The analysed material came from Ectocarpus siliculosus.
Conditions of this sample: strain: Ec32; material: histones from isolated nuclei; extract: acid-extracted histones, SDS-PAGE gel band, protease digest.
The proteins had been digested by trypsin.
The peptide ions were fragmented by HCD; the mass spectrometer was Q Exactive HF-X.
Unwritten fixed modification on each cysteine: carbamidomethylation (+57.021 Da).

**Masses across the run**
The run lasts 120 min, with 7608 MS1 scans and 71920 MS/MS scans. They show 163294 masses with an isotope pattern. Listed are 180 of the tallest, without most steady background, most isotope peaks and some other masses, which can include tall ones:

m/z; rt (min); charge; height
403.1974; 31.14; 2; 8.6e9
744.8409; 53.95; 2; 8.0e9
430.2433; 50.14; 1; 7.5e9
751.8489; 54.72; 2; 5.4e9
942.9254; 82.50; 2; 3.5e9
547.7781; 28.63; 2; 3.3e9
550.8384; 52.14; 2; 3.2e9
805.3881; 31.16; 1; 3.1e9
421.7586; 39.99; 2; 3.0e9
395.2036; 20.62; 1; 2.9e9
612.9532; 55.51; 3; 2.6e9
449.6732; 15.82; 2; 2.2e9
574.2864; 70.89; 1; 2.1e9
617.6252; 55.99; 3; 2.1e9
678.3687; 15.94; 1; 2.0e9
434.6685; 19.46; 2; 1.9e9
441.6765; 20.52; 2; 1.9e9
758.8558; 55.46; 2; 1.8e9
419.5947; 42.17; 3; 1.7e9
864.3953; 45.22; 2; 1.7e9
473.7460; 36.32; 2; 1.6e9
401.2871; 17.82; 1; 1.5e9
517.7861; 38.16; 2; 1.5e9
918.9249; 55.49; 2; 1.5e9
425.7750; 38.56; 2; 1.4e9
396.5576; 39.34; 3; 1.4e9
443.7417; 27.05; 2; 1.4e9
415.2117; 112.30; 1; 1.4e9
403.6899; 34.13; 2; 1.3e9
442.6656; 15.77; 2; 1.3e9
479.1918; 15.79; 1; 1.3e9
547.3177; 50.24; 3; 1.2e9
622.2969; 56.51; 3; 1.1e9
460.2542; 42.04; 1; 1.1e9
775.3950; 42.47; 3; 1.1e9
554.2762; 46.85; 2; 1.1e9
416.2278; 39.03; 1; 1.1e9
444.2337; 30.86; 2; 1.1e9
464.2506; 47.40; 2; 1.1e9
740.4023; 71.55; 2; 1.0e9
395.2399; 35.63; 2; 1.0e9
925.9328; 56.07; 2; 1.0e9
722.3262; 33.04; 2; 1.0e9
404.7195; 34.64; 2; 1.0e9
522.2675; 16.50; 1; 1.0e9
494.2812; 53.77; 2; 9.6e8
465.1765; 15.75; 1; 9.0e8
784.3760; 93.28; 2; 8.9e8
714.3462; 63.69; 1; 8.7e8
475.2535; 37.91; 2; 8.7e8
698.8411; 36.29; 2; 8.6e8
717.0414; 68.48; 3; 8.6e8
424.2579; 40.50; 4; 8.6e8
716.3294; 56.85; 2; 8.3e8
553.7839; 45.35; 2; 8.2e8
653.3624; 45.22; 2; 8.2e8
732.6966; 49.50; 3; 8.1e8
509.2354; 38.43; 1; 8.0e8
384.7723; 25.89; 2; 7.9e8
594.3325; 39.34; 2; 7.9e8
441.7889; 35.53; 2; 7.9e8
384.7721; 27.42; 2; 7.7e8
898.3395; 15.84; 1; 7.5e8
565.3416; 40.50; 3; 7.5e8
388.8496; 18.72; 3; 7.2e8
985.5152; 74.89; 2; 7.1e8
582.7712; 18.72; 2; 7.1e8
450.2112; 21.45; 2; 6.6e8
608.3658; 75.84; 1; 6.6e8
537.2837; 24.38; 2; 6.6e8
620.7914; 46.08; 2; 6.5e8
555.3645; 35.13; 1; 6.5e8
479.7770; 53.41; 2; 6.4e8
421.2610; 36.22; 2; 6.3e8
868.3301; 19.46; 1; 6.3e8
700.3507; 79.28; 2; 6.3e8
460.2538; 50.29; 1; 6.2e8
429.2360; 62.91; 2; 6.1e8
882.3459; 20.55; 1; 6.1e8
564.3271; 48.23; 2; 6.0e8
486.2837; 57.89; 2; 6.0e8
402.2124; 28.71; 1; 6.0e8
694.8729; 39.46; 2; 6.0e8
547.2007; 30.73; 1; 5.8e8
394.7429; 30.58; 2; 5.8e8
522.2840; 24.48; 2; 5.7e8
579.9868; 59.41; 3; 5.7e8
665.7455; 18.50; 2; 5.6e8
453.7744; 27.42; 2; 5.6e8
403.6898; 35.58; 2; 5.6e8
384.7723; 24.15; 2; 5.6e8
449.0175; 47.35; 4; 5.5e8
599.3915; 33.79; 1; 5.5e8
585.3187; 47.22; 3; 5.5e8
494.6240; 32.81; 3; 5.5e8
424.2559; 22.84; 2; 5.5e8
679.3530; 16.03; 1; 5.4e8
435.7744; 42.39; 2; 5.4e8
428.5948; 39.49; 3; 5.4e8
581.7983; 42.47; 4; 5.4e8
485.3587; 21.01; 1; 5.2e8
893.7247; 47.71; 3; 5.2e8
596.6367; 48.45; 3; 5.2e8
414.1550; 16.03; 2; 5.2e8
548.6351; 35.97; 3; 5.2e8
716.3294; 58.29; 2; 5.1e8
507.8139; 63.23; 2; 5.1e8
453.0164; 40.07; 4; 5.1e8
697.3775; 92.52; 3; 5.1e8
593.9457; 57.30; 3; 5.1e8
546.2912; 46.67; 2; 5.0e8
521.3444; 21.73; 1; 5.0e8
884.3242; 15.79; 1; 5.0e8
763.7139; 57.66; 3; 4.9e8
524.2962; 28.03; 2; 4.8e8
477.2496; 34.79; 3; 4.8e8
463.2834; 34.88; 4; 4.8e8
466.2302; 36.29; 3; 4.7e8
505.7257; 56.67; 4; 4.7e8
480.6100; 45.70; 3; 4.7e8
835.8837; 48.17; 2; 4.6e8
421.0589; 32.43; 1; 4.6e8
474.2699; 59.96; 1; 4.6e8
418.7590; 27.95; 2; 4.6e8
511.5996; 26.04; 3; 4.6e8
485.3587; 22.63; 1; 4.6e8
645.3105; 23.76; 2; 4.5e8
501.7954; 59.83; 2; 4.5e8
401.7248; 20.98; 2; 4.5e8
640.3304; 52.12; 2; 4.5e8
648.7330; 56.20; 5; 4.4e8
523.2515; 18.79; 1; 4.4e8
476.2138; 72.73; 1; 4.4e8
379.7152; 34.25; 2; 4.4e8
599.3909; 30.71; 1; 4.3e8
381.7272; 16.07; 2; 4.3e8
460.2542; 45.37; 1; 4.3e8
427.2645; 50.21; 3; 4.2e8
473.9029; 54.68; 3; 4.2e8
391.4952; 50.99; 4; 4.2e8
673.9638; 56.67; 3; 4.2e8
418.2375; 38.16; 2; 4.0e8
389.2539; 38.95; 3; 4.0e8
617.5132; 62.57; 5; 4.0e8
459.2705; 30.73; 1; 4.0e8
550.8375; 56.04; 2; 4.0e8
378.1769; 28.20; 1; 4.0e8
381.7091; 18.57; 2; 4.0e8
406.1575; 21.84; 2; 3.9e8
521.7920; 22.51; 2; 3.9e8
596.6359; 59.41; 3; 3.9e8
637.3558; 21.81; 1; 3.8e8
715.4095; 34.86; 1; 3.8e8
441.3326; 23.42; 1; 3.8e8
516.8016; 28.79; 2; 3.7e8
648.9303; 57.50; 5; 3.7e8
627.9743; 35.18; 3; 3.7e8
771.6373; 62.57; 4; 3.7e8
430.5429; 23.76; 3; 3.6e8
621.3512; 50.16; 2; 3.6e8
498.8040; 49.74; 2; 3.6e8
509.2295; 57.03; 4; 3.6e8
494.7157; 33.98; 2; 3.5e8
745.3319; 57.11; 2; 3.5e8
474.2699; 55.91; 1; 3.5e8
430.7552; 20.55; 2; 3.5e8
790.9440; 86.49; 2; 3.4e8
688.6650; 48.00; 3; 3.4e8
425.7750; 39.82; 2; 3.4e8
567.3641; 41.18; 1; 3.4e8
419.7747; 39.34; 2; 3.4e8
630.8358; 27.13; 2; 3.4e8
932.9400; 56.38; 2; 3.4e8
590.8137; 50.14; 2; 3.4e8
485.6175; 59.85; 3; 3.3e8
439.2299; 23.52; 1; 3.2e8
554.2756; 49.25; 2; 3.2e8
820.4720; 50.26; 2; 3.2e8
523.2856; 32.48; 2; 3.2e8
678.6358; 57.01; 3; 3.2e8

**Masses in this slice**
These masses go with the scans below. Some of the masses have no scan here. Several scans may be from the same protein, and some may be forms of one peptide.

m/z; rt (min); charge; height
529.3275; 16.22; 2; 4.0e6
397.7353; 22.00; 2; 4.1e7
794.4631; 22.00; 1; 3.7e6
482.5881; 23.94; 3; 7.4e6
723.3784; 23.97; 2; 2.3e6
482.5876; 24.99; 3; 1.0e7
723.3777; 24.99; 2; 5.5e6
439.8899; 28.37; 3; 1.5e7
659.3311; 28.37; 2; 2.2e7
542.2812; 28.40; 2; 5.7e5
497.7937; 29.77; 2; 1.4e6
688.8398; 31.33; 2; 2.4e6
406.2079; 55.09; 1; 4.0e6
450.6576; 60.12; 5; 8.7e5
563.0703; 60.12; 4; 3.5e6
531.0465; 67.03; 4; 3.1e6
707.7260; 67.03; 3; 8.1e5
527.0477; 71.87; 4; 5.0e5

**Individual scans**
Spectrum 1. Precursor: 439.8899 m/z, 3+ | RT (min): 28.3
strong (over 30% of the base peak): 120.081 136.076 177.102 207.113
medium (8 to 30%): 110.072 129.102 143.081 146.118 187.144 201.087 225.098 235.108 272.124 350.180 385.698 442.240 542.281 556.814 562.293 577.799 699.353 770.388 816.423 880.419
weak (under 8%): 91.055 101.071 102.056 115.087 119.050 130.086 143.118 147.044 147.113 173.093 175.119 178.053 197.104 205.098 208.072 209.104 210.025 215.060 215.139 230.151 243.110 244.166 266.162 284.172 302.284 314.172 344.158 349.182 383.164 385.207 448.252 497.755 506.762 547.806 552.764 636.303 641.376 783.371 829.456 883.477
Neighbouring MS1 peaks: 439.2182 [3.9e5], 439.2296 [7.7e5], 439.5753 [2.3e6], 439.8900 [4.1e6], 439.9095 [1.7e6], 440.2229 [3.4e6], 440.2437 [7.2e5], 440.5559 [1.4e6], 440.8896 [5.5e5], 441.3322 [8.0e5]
Best match: YAAEIAHNVSSR (confidence 0.99)
Matched peaks: E immonium (102.056), H immonium (110.072), int AA-CO (115.087), Y immonium (136.076), int AA (143.081), int AE-CO (173.093), y1 (175.119), int AE (201.087), a2 (207.113), int AH (209.104), b2 (235.108), int AAE (272.124), int AEI (314.172), y3 (349.182), y6 2+ (350.180), int AAEI (385.207), y7 2+ (385.698), y8 2+ (442.240), y4 (448.252), y9-H2O 2+ (497.755), y9 2+ (506.762), y10 2+ (542.281), y5 (562.293), y11 2+ (577.799), y6 (699.353), y7 (770.388), y8 (883.477)

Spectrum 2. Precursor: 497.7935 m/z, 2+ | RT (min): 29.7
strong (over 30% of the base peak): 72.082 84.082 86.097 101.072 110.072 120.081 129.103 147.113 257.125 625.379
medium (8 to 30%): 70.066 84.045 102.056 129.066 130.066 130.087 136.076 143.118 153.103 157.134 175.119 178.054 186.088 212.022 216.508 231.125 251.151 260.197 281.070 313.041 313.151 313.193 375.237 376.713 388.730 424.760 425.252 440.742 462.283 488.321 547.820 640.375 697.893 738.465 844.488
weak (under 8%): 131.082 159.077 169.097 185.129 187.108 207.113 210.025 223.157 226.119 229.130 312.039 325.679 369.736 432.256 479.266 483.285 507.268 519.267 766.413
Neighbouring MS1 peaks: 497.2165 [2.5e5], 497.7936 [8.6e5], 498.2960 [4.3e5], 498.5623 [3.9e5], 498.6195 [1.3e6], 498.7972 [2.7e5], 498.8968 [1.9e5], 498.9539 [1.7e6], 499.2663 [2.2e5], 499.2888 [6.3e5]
Best match: AGQLHIRVT (confidence 0.99)
Matched peaks: V immonium (72.082), Q-NH3 immonium (84.045), L/I immonium (86.097), a2 (101.072), y1-H2O (102.056), H immonium (110.072), b2 (129.066), a3 (229.130), b3 (257.125), y5 2+ (313.193), y6 2+ (369.736), y3 (375.237), b7 2+ (388.730), y7-H2O 2+ (424.760), y7-NH3 2+ (425.252), y4 (488.321), b5 (507.268), y5 (625.379), y6 (738.465)

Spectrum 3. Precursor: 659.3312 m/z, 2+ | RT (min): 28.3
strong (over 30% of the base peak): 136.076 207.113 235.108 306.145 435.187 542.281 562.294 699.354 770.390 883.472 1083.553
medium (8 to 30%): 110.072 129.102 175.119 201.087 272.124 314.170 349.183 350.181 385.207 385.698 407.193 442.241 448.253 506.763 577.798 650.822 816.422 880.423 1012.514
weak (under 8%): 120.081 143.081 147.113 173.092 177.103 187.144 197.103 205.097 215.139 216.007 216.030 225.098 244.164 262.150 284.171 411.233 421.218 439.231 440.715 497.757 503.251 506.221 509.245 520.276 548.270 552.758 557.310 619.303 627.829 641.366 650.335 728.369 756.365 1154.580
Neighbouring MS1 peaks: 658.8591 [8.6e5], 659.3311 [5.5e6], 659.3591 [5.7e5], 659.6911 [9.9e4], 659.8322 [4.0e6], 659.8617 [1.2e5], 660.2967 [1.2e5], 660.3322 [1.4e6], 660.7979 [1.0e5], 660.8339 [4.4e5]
Same neutral mass as scan 1, in a different charge state and at about the same time. Recurring here: that scan's y6 2+, y7, y7 2+, y8, y8 2+, y9 2+, y10 2+ and y11 2+.
Best match: YAAEIAHNVSSR (confidence 0.99)
Matched peaks: H immonium (110.072), Y immonium (136.076), int AA (143.081), int AE-CO (173.092), y1 (175.119), int AE (201.087), a2 (207.113), b2 (235.108), y2 (262.150), int AAE (272.124), b3 (306.145), int AEI (314.170), y3 (349.183), y6 2+ (350.181), int AAEI (385.207), y7 2+ (385.698), a4 (407.193), b4 (435.187), y8 2+ (442.241), y4 (448.253), y9-H2O 2+ (497.757), y9 2+ (506.763), a5 (520.276), y10 2+ (542.281), b5 (548.270), y5 (562.294), y11 2+ (577.798), b6 (619.303), precursor-NH3 2+ (650.822), y6 (699.354), a7 (728.369), b7 (756.365), y7 (770.390), y8 (883.472), y9 (1012.514), y10 (1083.553), y11 (1154.580)

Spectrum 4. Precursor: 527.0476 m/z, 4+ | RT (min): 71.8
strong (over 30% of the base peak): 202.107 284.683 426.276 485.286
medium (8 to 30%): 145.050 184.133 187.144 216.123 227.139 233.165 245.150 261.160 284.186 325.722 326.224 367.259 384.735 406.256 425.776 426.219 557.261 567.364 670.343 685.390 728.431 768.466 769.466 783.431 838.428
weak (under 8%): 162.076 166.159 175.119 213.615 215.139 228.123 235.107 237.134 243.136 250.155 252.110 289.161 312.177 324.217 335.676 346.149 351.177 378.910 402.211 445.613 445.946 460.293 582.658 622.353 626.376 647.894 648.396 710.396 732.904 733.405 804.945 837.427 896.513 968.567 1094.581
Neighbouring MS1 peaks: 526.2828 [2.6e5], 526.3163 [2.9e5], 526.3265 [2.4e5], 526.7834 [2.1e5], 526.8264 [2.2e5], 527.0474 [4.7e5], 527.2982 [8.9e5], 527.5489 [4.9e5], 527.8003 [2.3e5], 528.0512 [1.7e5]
Best match: FLVHNVKELELLLMHNR (confidence 0.99)
Matched peaks: y1 (175.119), y3 2+ (213.615), a2 (233.165), b2 (261.160), y2 (289.161), y5 2+ (335.676), y3 (426.219), y4 (557.261), y14 3+ (582.658), y5 (670.343), b6 (710.396), y6 (783.431), y13 2+ (804.945), y7 (896.513)

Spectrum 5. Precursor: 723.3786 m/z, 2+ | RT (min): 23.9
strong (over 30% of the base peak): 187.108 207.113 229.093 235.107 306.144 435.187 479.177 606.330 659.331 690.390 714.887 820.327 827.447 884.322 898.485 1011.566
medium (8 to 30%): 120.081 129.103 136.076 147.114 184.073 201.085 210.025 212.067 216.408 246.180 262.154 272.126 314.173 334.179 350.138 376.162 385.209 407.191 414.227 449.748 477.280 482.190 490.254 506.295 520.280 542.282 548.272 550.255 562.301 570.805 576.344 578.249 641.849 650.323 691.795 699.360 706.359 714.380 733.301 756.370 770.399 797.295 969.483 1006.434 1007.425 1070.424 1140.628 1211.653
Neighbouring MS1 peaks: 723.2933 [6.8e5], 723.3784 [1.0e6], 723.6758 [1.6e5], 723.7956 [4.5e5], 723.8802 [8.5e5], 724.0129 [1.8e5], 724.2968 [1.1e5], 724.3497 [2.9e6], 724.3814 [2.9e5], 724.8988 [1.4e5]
Against scan 1, the neutral mass is about 128.09 Da heavier. The peaks in common include scan 1's b2. Moved by the same mass, divided by the ion's charge: scan 1's y3 to 477.280 (y4 here), y4 to 576.344 (y5 here), y5 to 690.390 (y6 here), y6 to 827.447 (y7 here), y6 2+ to 414.227 (y7 2+ here).
Best match: YAAEIAHNVSSRK (confidence 0.99)
Matched peaks: y1-H2O (129.103), Y immonium (136.076), y1 (147.114), int VS (187.108), int AE (201.085), a2 (207.113), b2 (235.107), int AAE (272.126), b3 (306.144), int AEI (314.173), int AAEI (385.209), a4 (407.191), y7 2+ (414.227), b4 (435.187), y8 2+ (449.748), y4 (477.280), y9 2+ (506.295), a5 (520.280), b5 (548.272), y10-NH3 2+ (562.301), y10 2+ (570.805), y5 (576.344), y11 2+ (606.330), y12 2+ (641.849), b12 2+ (650.323), y6 (690.390), precursor-H2O 2+ (714.380), precursor-H2O 2+ iso1 (714.887), b7 (756.370), y7 (827.447), y8 (898.485), b9 (969.483), y9 (1011.566), y10 (1140.628), y11 (1211.653)

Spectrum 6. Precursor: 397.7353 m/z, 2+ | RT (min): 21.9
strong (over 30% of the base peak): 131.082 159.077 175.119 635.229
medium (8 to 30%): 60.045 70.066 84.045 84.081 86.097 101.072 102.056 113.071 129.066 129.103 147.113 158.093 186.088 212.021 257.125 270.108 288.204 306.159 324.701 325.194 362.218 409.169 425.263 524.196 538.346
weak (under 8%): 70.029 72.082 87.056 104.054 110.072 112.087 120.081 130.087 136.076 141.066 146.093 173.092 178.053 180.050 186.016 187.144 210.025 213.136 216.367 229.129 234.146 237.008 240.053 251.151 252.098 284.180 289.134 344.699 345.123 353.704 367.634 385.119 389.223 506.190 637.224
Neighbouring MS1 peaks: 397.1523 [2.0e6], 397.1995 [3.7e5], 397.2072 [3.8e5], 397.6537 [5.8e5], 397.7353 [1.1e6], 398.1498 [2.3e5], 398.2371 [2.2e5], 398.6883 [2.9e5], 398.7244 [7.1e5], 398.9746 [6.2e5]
Against scan 2, the neutral mass is about 200.12 Da lighter. Shared peaks include that scan's b2 and b3. Moved by the same mass: that scan's y3 to 175.119 (y1 here), y4 to 288.204 (y2 here), y5 to 425.263 (y3 here), y6 to 538.346 (y4 here).
Best match: AGQLHIR (confidence 0.99)
Matched peaks: Q-NH3 immonium (84.045), L/I immonium (86.097), a2 (101.072), H immonium (110.072), R-NH3 immonium (112.087), b2 (129.066), y1-NH3 (158.093), y1 (175.119), a3 (229.129), b3 (257.125), y2 (288.204), y5-NH3 2+ (325.194), y6-NH3 2+ (353.704), y6 2+ (362.218), precursor-NH3 2+ (389.223), y3 (425.263), y4 (538.346)

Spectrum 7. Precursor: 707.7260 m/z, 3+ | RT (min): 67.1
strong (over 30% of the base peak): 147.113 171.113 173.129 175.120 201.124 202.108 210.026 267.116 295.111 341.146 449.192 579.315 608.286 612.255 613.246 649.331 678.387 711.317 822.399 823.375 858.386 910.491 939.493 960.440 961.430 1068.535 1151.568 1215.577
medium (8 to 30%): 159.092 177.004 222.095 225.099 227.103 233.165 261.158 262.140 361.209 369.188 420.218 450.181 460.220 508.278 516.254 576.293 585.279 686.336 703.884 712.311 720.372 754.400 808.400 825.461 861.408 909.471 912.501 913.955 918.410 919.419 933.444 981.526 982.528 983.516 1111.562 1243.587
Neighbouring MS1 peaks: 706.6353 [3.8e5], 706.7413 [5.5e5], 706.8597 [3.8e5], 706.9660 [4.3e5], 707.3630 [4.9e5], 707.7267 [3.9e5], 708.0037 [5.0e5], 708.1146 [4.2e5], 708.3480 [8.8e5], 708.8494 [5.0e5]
Compared with scan 4, this peptide measures about 15.99 Da heavier. Recurring here: scan 4's b2 and y1. Moved by the same mass: scan 4's y5 to 686.336, y7 to 912.501.
Best match: FLVHNVKELELLLM(ox)HNR (confidence 0.90)
Matched peaks: y1 (175.120), a2 (233.165), b2 (261.158), y5 (686.336), y7 (912.501)
Likely also present: TVM(ox)ENFVAFVDK (2+), giving y1 (147.113), b2 (201.124), y2 (262.140), y3 (361.209), y4 (508.278), y5 (579.315), y6 (678.387), y8 (939.493), y9 (1068.535), y10 (1215.577)

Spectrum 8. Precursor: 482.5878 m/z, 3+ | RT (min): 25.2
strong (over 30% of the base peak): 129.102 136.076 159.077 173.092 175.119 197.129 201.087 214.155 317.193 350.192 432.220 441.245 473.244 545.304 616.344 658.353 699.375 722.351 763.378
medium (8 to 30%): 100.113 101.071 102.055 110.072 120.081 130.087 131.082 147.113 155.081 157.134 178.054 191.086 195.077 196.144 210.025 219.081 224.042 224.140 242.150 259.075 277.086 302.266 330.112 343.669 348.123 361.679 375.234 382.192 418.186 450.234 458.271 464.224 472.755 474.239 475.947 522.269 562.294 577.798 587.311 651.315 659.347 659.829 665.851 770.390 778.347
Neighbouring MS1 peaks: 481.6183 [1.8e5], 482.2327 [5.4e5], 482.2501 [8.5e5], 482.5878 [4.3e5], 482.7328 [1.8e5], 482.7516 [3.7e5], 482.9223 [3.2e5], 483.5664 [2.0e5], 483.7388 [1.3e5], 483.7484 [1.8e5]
Against scan 1, the neutral mass is about 128.09 Da heavier. The peaks in common include scan 1's y1, y5, y7 and y11 2+.
Best match: KYAAEIAHNVSSR (confidence 0.90)
Matched peaks: E immonium (102.055), H immonium (110.072), Y immonium (136.076), y1 (175.119), y5 (562.294), y11 2+ (577.798), b6-H2O (658.353), b6-NH3 (659.347), y7 (770.390)

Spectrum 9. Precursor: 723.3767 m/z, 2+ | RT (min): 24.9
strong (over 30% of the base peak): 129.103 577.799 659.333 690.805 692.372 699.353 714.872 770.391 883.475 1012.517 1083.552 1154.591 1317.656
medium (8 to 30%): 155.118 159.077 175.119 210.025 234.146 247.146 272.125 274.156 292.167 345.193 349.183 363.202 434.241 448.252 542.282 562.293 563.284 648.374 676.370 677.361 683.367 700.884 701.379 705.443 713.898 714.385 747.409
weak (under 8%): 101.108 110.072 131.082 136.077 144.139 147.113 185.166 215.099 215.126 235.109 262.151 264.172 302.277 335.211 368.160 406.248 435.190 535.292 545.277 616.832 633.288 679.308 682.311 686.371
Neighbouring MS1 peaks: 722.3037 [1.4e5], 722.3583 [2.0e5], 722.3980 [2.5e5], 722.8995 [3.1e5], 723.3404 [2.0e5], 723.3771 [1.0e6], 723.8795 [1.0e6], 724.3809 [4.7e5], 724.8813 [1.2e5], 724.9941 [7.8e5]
Same neutral mass as scan 8, at another charge and at about the same time. Recurring here: that scan's y1, y5, y7 and y11 2+.
Best match: KYAAEIAHNVSSR (confidence 0.99)
Matched peaks: a1 (101.108), H immonium (110.072), Y immonium (136.077), y1 (175.119), int YA (235.109), y2 (262.151), a2 (264.172), int AAE (272.125), b2-H2O (274.156), b2 (292.167), a3 (335.211), b3-H2O (345.193), y3 (349.183), b3 (363.202), a4 (406.248), b4 (434.241), int YAAE (435.190), y4 (448.252), a5 (535.292), y10 2+ (542.282), b5-H2O (545.277), y5 (562.293), b5 (563.284), y11 2+ (577.799), a6 (648.374), y12 2+ (659.333), b6 (676.370), y6 (699.353), precursor-NH3 2+ (714.872), b7 (747.409), y7 (770.391), y8 (883.475), y9 (1012.517), y10 (1083.552), y11 (1154.591), y12 (1317.656)

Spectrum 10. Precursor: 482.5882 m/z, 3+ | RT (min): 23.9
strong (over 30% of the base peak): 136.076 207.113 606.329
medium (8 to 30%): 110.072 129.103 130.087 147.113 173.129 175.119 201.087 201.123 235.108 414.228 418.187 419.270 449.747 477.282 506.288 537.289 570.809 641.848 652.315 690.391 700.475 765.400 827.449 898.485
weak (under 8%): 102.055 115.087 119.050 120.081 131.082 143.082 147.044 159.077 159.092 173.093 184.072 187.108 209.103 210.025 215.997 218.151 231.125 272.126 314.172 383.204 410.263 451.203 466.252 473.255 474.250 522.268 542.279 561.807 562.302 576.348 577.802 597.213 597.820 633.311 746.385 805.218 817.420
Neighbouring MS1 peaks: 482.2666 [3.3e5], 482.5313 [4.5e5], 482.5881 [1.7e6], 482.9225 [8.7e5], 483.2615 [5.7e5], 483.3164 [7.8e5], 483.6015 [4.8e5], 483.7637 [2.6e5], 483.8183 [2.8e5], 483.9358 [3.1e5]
Same neutral mass as scan 5, in a different charge state and at about the same time. Recurring here: that scan's y7, y7 2+, y8, y8 2+, y9 2+, y10 2+, y11 2+ and y12 2+.
Best match: YAAEIAHNVSSRK (confidence 0.99)
Matched peaks: E immonium (102.055), H immonium (110.072), int AA-CO (115.087), y1-H2O (129.103), y1-NH3 (130.087), Y immonium (136.076), int AA (143.082), y1 (147.113), int AE-CO (173.093), int VS (187.108), int AE (201.087), a2 (207.113), int AH (209.103), b2 (235.108), int AAE (272.126), int AEI (314.172), y7 2+ (414.228), y8 2+ (449.747), y4 (477.282), y9 2+ (506.288), y10-H2O 2+ (561.807), y10-NH3 2+ (562.302), y10 2+ (570.809), y5 (576.348), y11-NH3 2+ (597.820), y11 2+ (606.329), y12 2+ (641.848), y6 (690.391), y7 (827.449), y8 (898.485)

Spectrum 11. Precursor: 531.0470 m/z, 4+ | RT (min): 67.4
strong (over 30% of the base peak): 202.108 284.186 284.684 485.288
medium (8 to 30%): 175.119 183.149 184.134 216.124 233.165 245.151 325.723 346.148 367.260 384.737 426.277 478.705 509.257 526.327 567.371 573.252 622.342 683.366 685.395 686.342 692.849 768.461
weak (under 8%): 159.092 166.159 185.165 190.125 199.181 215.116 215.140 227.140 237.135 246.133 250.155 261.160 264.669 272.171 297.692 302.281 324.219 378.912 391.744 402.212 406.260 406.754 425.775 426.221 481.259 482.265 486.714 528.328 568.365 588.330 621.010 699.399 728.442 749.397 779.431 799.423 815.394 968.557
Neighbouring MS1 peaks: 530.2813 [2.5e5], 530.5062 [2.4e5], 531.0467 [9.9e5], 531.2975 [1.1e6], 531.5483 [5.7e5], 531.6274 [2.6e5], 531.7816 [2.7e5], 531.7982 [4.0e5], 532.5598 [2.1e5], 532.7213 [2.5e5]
Same neutral mass as scan 7, in a different charge state and at about the same time. The peaks in common include scan 7's b2, y1 and y5.
Best match: FLVHNVKELELLLM(ox)HNR (confidence 0.90)
Matched peaks: y1 (175.119), a2 (233.165), b2 (261.160), y3 (426.221), y4-CH4SO (509.257), y4 (573.252), y15 3+ (621.010), y5-CH4SO (622.342), y5 (686.342), y6 (799.423)

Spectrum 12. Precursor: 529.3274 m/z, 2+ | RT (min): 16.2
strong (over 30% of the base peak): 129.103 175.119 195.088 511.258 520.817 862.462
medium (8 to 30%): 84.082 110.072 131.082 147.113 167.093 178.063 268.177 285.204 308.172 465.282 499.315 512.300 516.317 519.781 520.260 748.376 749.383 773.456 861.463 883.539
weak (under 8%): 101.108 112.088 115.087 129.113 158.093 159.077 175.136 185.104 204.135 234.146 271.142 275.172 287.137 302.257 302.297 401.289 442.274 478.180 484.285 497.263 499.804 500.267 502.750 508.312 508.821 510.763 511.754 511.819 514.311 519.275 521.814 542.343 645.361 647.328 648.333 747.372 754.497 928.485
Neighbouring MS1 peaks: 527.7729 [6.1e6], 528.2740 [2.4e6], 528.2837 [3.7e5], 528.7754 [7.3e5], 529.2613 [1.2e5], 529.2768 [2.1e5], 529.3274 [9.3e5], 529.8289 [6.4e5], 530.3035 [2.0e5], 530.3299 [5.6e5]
Best match: KRKEIVER (confidence 0.99)
Matched peaks: K-NH3 immonium (84.082), a1 (101.108), R-NH3 immonium (112.088), R immonium (129.113), y1-NH3 (158.093), y1 (175.119), b2-NH3 (268.177), b2 (285.204), y2-NH3 (287.137), b7 2+ (442.274), y7 2+ (465.282), y4 (516.317), precursor-NH3 2+ (520.817), b4 (542.343), y5 (645.361), b6 (754.497), y6 (773.456), b7 (883.539)

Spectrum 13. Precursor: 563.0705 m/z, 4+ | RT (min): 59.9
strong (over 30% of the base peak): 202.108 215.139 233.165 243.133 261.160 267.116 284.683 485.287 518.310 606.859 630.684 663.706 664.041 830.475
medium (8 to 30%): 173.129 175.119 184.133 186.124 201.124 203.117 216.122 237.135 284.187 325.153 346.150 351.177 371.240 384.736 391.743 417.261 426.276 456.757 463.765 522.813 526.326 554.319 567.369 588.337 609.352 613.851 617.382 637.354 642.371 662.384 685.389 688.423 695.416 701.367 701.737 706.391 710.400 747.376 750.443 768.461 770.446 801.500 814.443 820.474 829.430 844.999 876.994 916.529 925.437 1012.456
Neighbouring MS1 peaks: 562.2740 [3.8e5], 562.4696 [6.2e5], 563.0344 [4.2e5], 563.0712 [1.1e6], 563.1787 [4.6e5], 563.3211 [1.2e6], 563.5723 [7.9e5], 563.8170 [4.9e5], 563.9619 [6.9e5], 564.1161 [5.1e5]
Relative to scan 11, this peptide measures about 128.09 Da heavier. The peaks in common include scan 11's b2. Moved by the same mass, divided by the ion's charge: scan 11's y3 to 554.319 (y4 here), y5 to 814.443 (y6 here), y15 3+ to 663.706 (y16 3+ here).
Best match: FLVHNVKELELLLM(ox)HNRK (confidence 0.99)
Matched peaks: a2 (233.165), b2 (261.160), y5 2+ (351.177), y3 (417.261), y4 (554.319), y15 3+ (630.684), y5-CH4SO (637.354), y16 3+ (663.706), y16 3+ iso1 (664.041), y11 2+ (706.391), b6 (710.400), y6-CH4SO (750.443), y12 2+ (770.446), y6 (814.443), b7-H2O (820.474), y14-CH4SO 2+ (844.999), y14 2+ (876.994)

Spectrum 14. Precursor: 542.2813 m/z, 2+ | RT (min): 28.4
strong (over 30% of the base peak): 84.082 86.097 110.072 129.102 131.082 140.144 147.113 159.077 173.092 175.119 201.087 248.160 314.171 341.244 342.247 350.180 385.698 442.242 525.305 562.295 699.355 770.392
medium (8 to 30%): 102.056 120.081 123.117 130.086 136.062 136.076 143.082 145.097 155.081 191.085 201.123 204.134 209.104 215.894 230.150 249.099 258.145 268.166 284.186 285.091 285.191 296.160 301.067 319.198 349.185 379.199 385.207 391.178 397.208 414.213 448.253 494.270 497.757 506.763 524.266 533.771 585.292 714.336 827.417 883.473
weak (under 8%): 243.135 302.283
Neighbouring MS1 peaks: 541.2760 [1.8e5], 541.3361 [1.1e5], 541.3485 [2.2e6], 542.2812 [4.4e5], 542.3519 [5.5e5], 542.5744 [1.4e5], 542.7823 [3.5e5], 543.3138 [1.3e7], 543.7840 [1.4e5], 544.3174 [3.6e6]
Relative to scan 3, the neutral mass is about 234.10 Da lighter. Shared peaks include scan 3's y5, y6, y6 2+, y7, y7 2+, y8, y8 2+ and y9 2+. Moved by the same mass: scan 3's b4 to 201.087 (b2 here), b5 to 314.171 (b3 here), b6 to 385.207 (b4 here).
Best match: AEIAHNVSSR (confidence 0.99)
Matched peaks: L/I immonium (86.097), E immonium (102.056), H immonium (110.072), a2 (173.092), y1 (175.119), b2 (201.087), int AH (209.104), int EI (243.135), b3-H2O (296.160), b3 (314.171), y3 (349.185), y6 2+ (350.180), b4 (385.207), y7 2+ (385.698), y8 2+ (442.242), y4 (448.253), y9-H2O 2+ (497.757), y9 2+ (506.763), precursor-NH3 2+ (533.771), y5 (562.295), y6 (699.355), y7 (770.392), y8 (883.473)

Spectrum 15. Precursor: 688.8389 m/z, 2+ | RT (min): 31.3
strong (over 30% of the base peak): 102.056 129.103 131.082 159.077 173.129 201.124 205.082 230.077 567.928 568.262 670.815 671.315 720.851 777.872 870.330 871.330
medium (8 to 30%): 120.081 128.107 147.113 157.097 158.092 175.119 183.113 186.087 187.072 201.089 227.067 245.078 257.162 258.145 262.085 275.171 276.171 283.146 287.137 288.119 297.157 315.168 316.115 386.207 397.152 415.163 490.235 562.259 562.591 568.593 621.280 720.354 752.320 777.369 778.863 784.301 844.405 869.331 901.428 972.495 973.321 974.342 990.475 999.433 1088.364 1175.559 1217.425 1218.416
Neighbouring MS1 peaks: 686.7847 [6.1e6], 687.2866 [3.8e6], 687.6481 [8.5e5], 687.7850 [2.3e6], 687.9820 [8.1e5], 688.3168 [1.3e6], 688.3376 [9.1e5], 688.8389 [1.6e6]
Best match: VTNAGAKLSAEEDA as its M+1 isotope (confidence 0.55); else another sequence or form (confidence 0.45)
Matched peaks: E immonium (102.056), a2 (173.129), b2-H2O (183.113), y2-H2O (187.072), b2 (201.124), y2 (205.082), b3-H2O (297.157), b3 (315.168), y3-H2O (316.115), b4 (386.207), y8-H2O (844.405), y10 (990.475), y12 (1175.559)

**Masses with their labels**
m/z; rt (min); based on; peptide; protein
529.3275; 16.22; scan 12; KRKEIVER; Ribosomal protein L32 (D8LTG6)
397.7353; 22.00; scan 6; AGQLHIR; Ribosomal protein L32 (D8LTG6)
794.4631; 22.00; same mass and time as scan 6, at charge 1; AGQLHIR; Ribosomal protein L32 (D8LTG6)
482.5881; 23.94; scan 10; YAAEIAHNVSSRK; Ribosomal protein L32 (D8LTG6)
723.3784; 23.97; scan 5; YAAEIAHNVSSRK; Ribosomal protein L32 (D8LTG6)
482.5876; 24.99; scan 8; KYAAEIAHNVSSR; Ribosomal protein L32 (D8LTG6)
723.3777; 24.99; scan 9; KYAAEIAHNVSSR; Ribosomal protein L32 (D8LTG6)
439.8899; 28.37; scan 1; YAAEIAHNVSSR; Ribosomal protein L32 (D8LTG6)
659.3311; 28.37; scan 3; YAAEIAHNVSSR; Ribosomal protein L32 (D8LTG6)
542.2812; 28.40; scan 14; AEIAHNVSSR; Ribosomal protein L32 (D8LTG6)
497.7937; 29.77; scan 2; AGQLHIRVT; Ribosomal protein L32 (D8LTG6)
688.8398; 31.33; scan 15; VTNAGAKLSAEEDA as its M+1 isotope (uncertain); Ribosomal protein L32 (D8LTG6), if the peptide is right
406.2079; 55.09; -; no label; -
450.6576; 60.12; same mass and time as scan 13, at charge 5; FLVHNVKELELLLM(ox)HNRK; Ribosomal protein L32 (D8LTG6)
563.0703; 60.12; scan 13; FLVHNVKELELLLM(ox)HNRK; Ribosomal protein L32 (D8LTG6)
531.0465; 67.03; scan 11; FLVHNVKELELLLM(ox)HNR; Ribosomal protein L32 (D8LTG6)
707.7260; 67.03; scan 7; FLVHNVKELELLLM(ox)HNR; Ribosomal protein L32 (D8LTG6)
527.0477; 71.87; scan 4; FLVHNVKELELLLMHNR; Ribosomal protein L32 (D8LTG6)

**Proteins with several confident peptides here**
- Scans 1, 2, 3, 4, 5, 6, 7, 8, 9, 10, 11, 12, 13 and 14: 9 peptides of Ribosomal protein L32 (Esi_0082_0012, D8LTG6). These scans cover residues 78-124 of its 136 residues. Scan 15 may belong here too.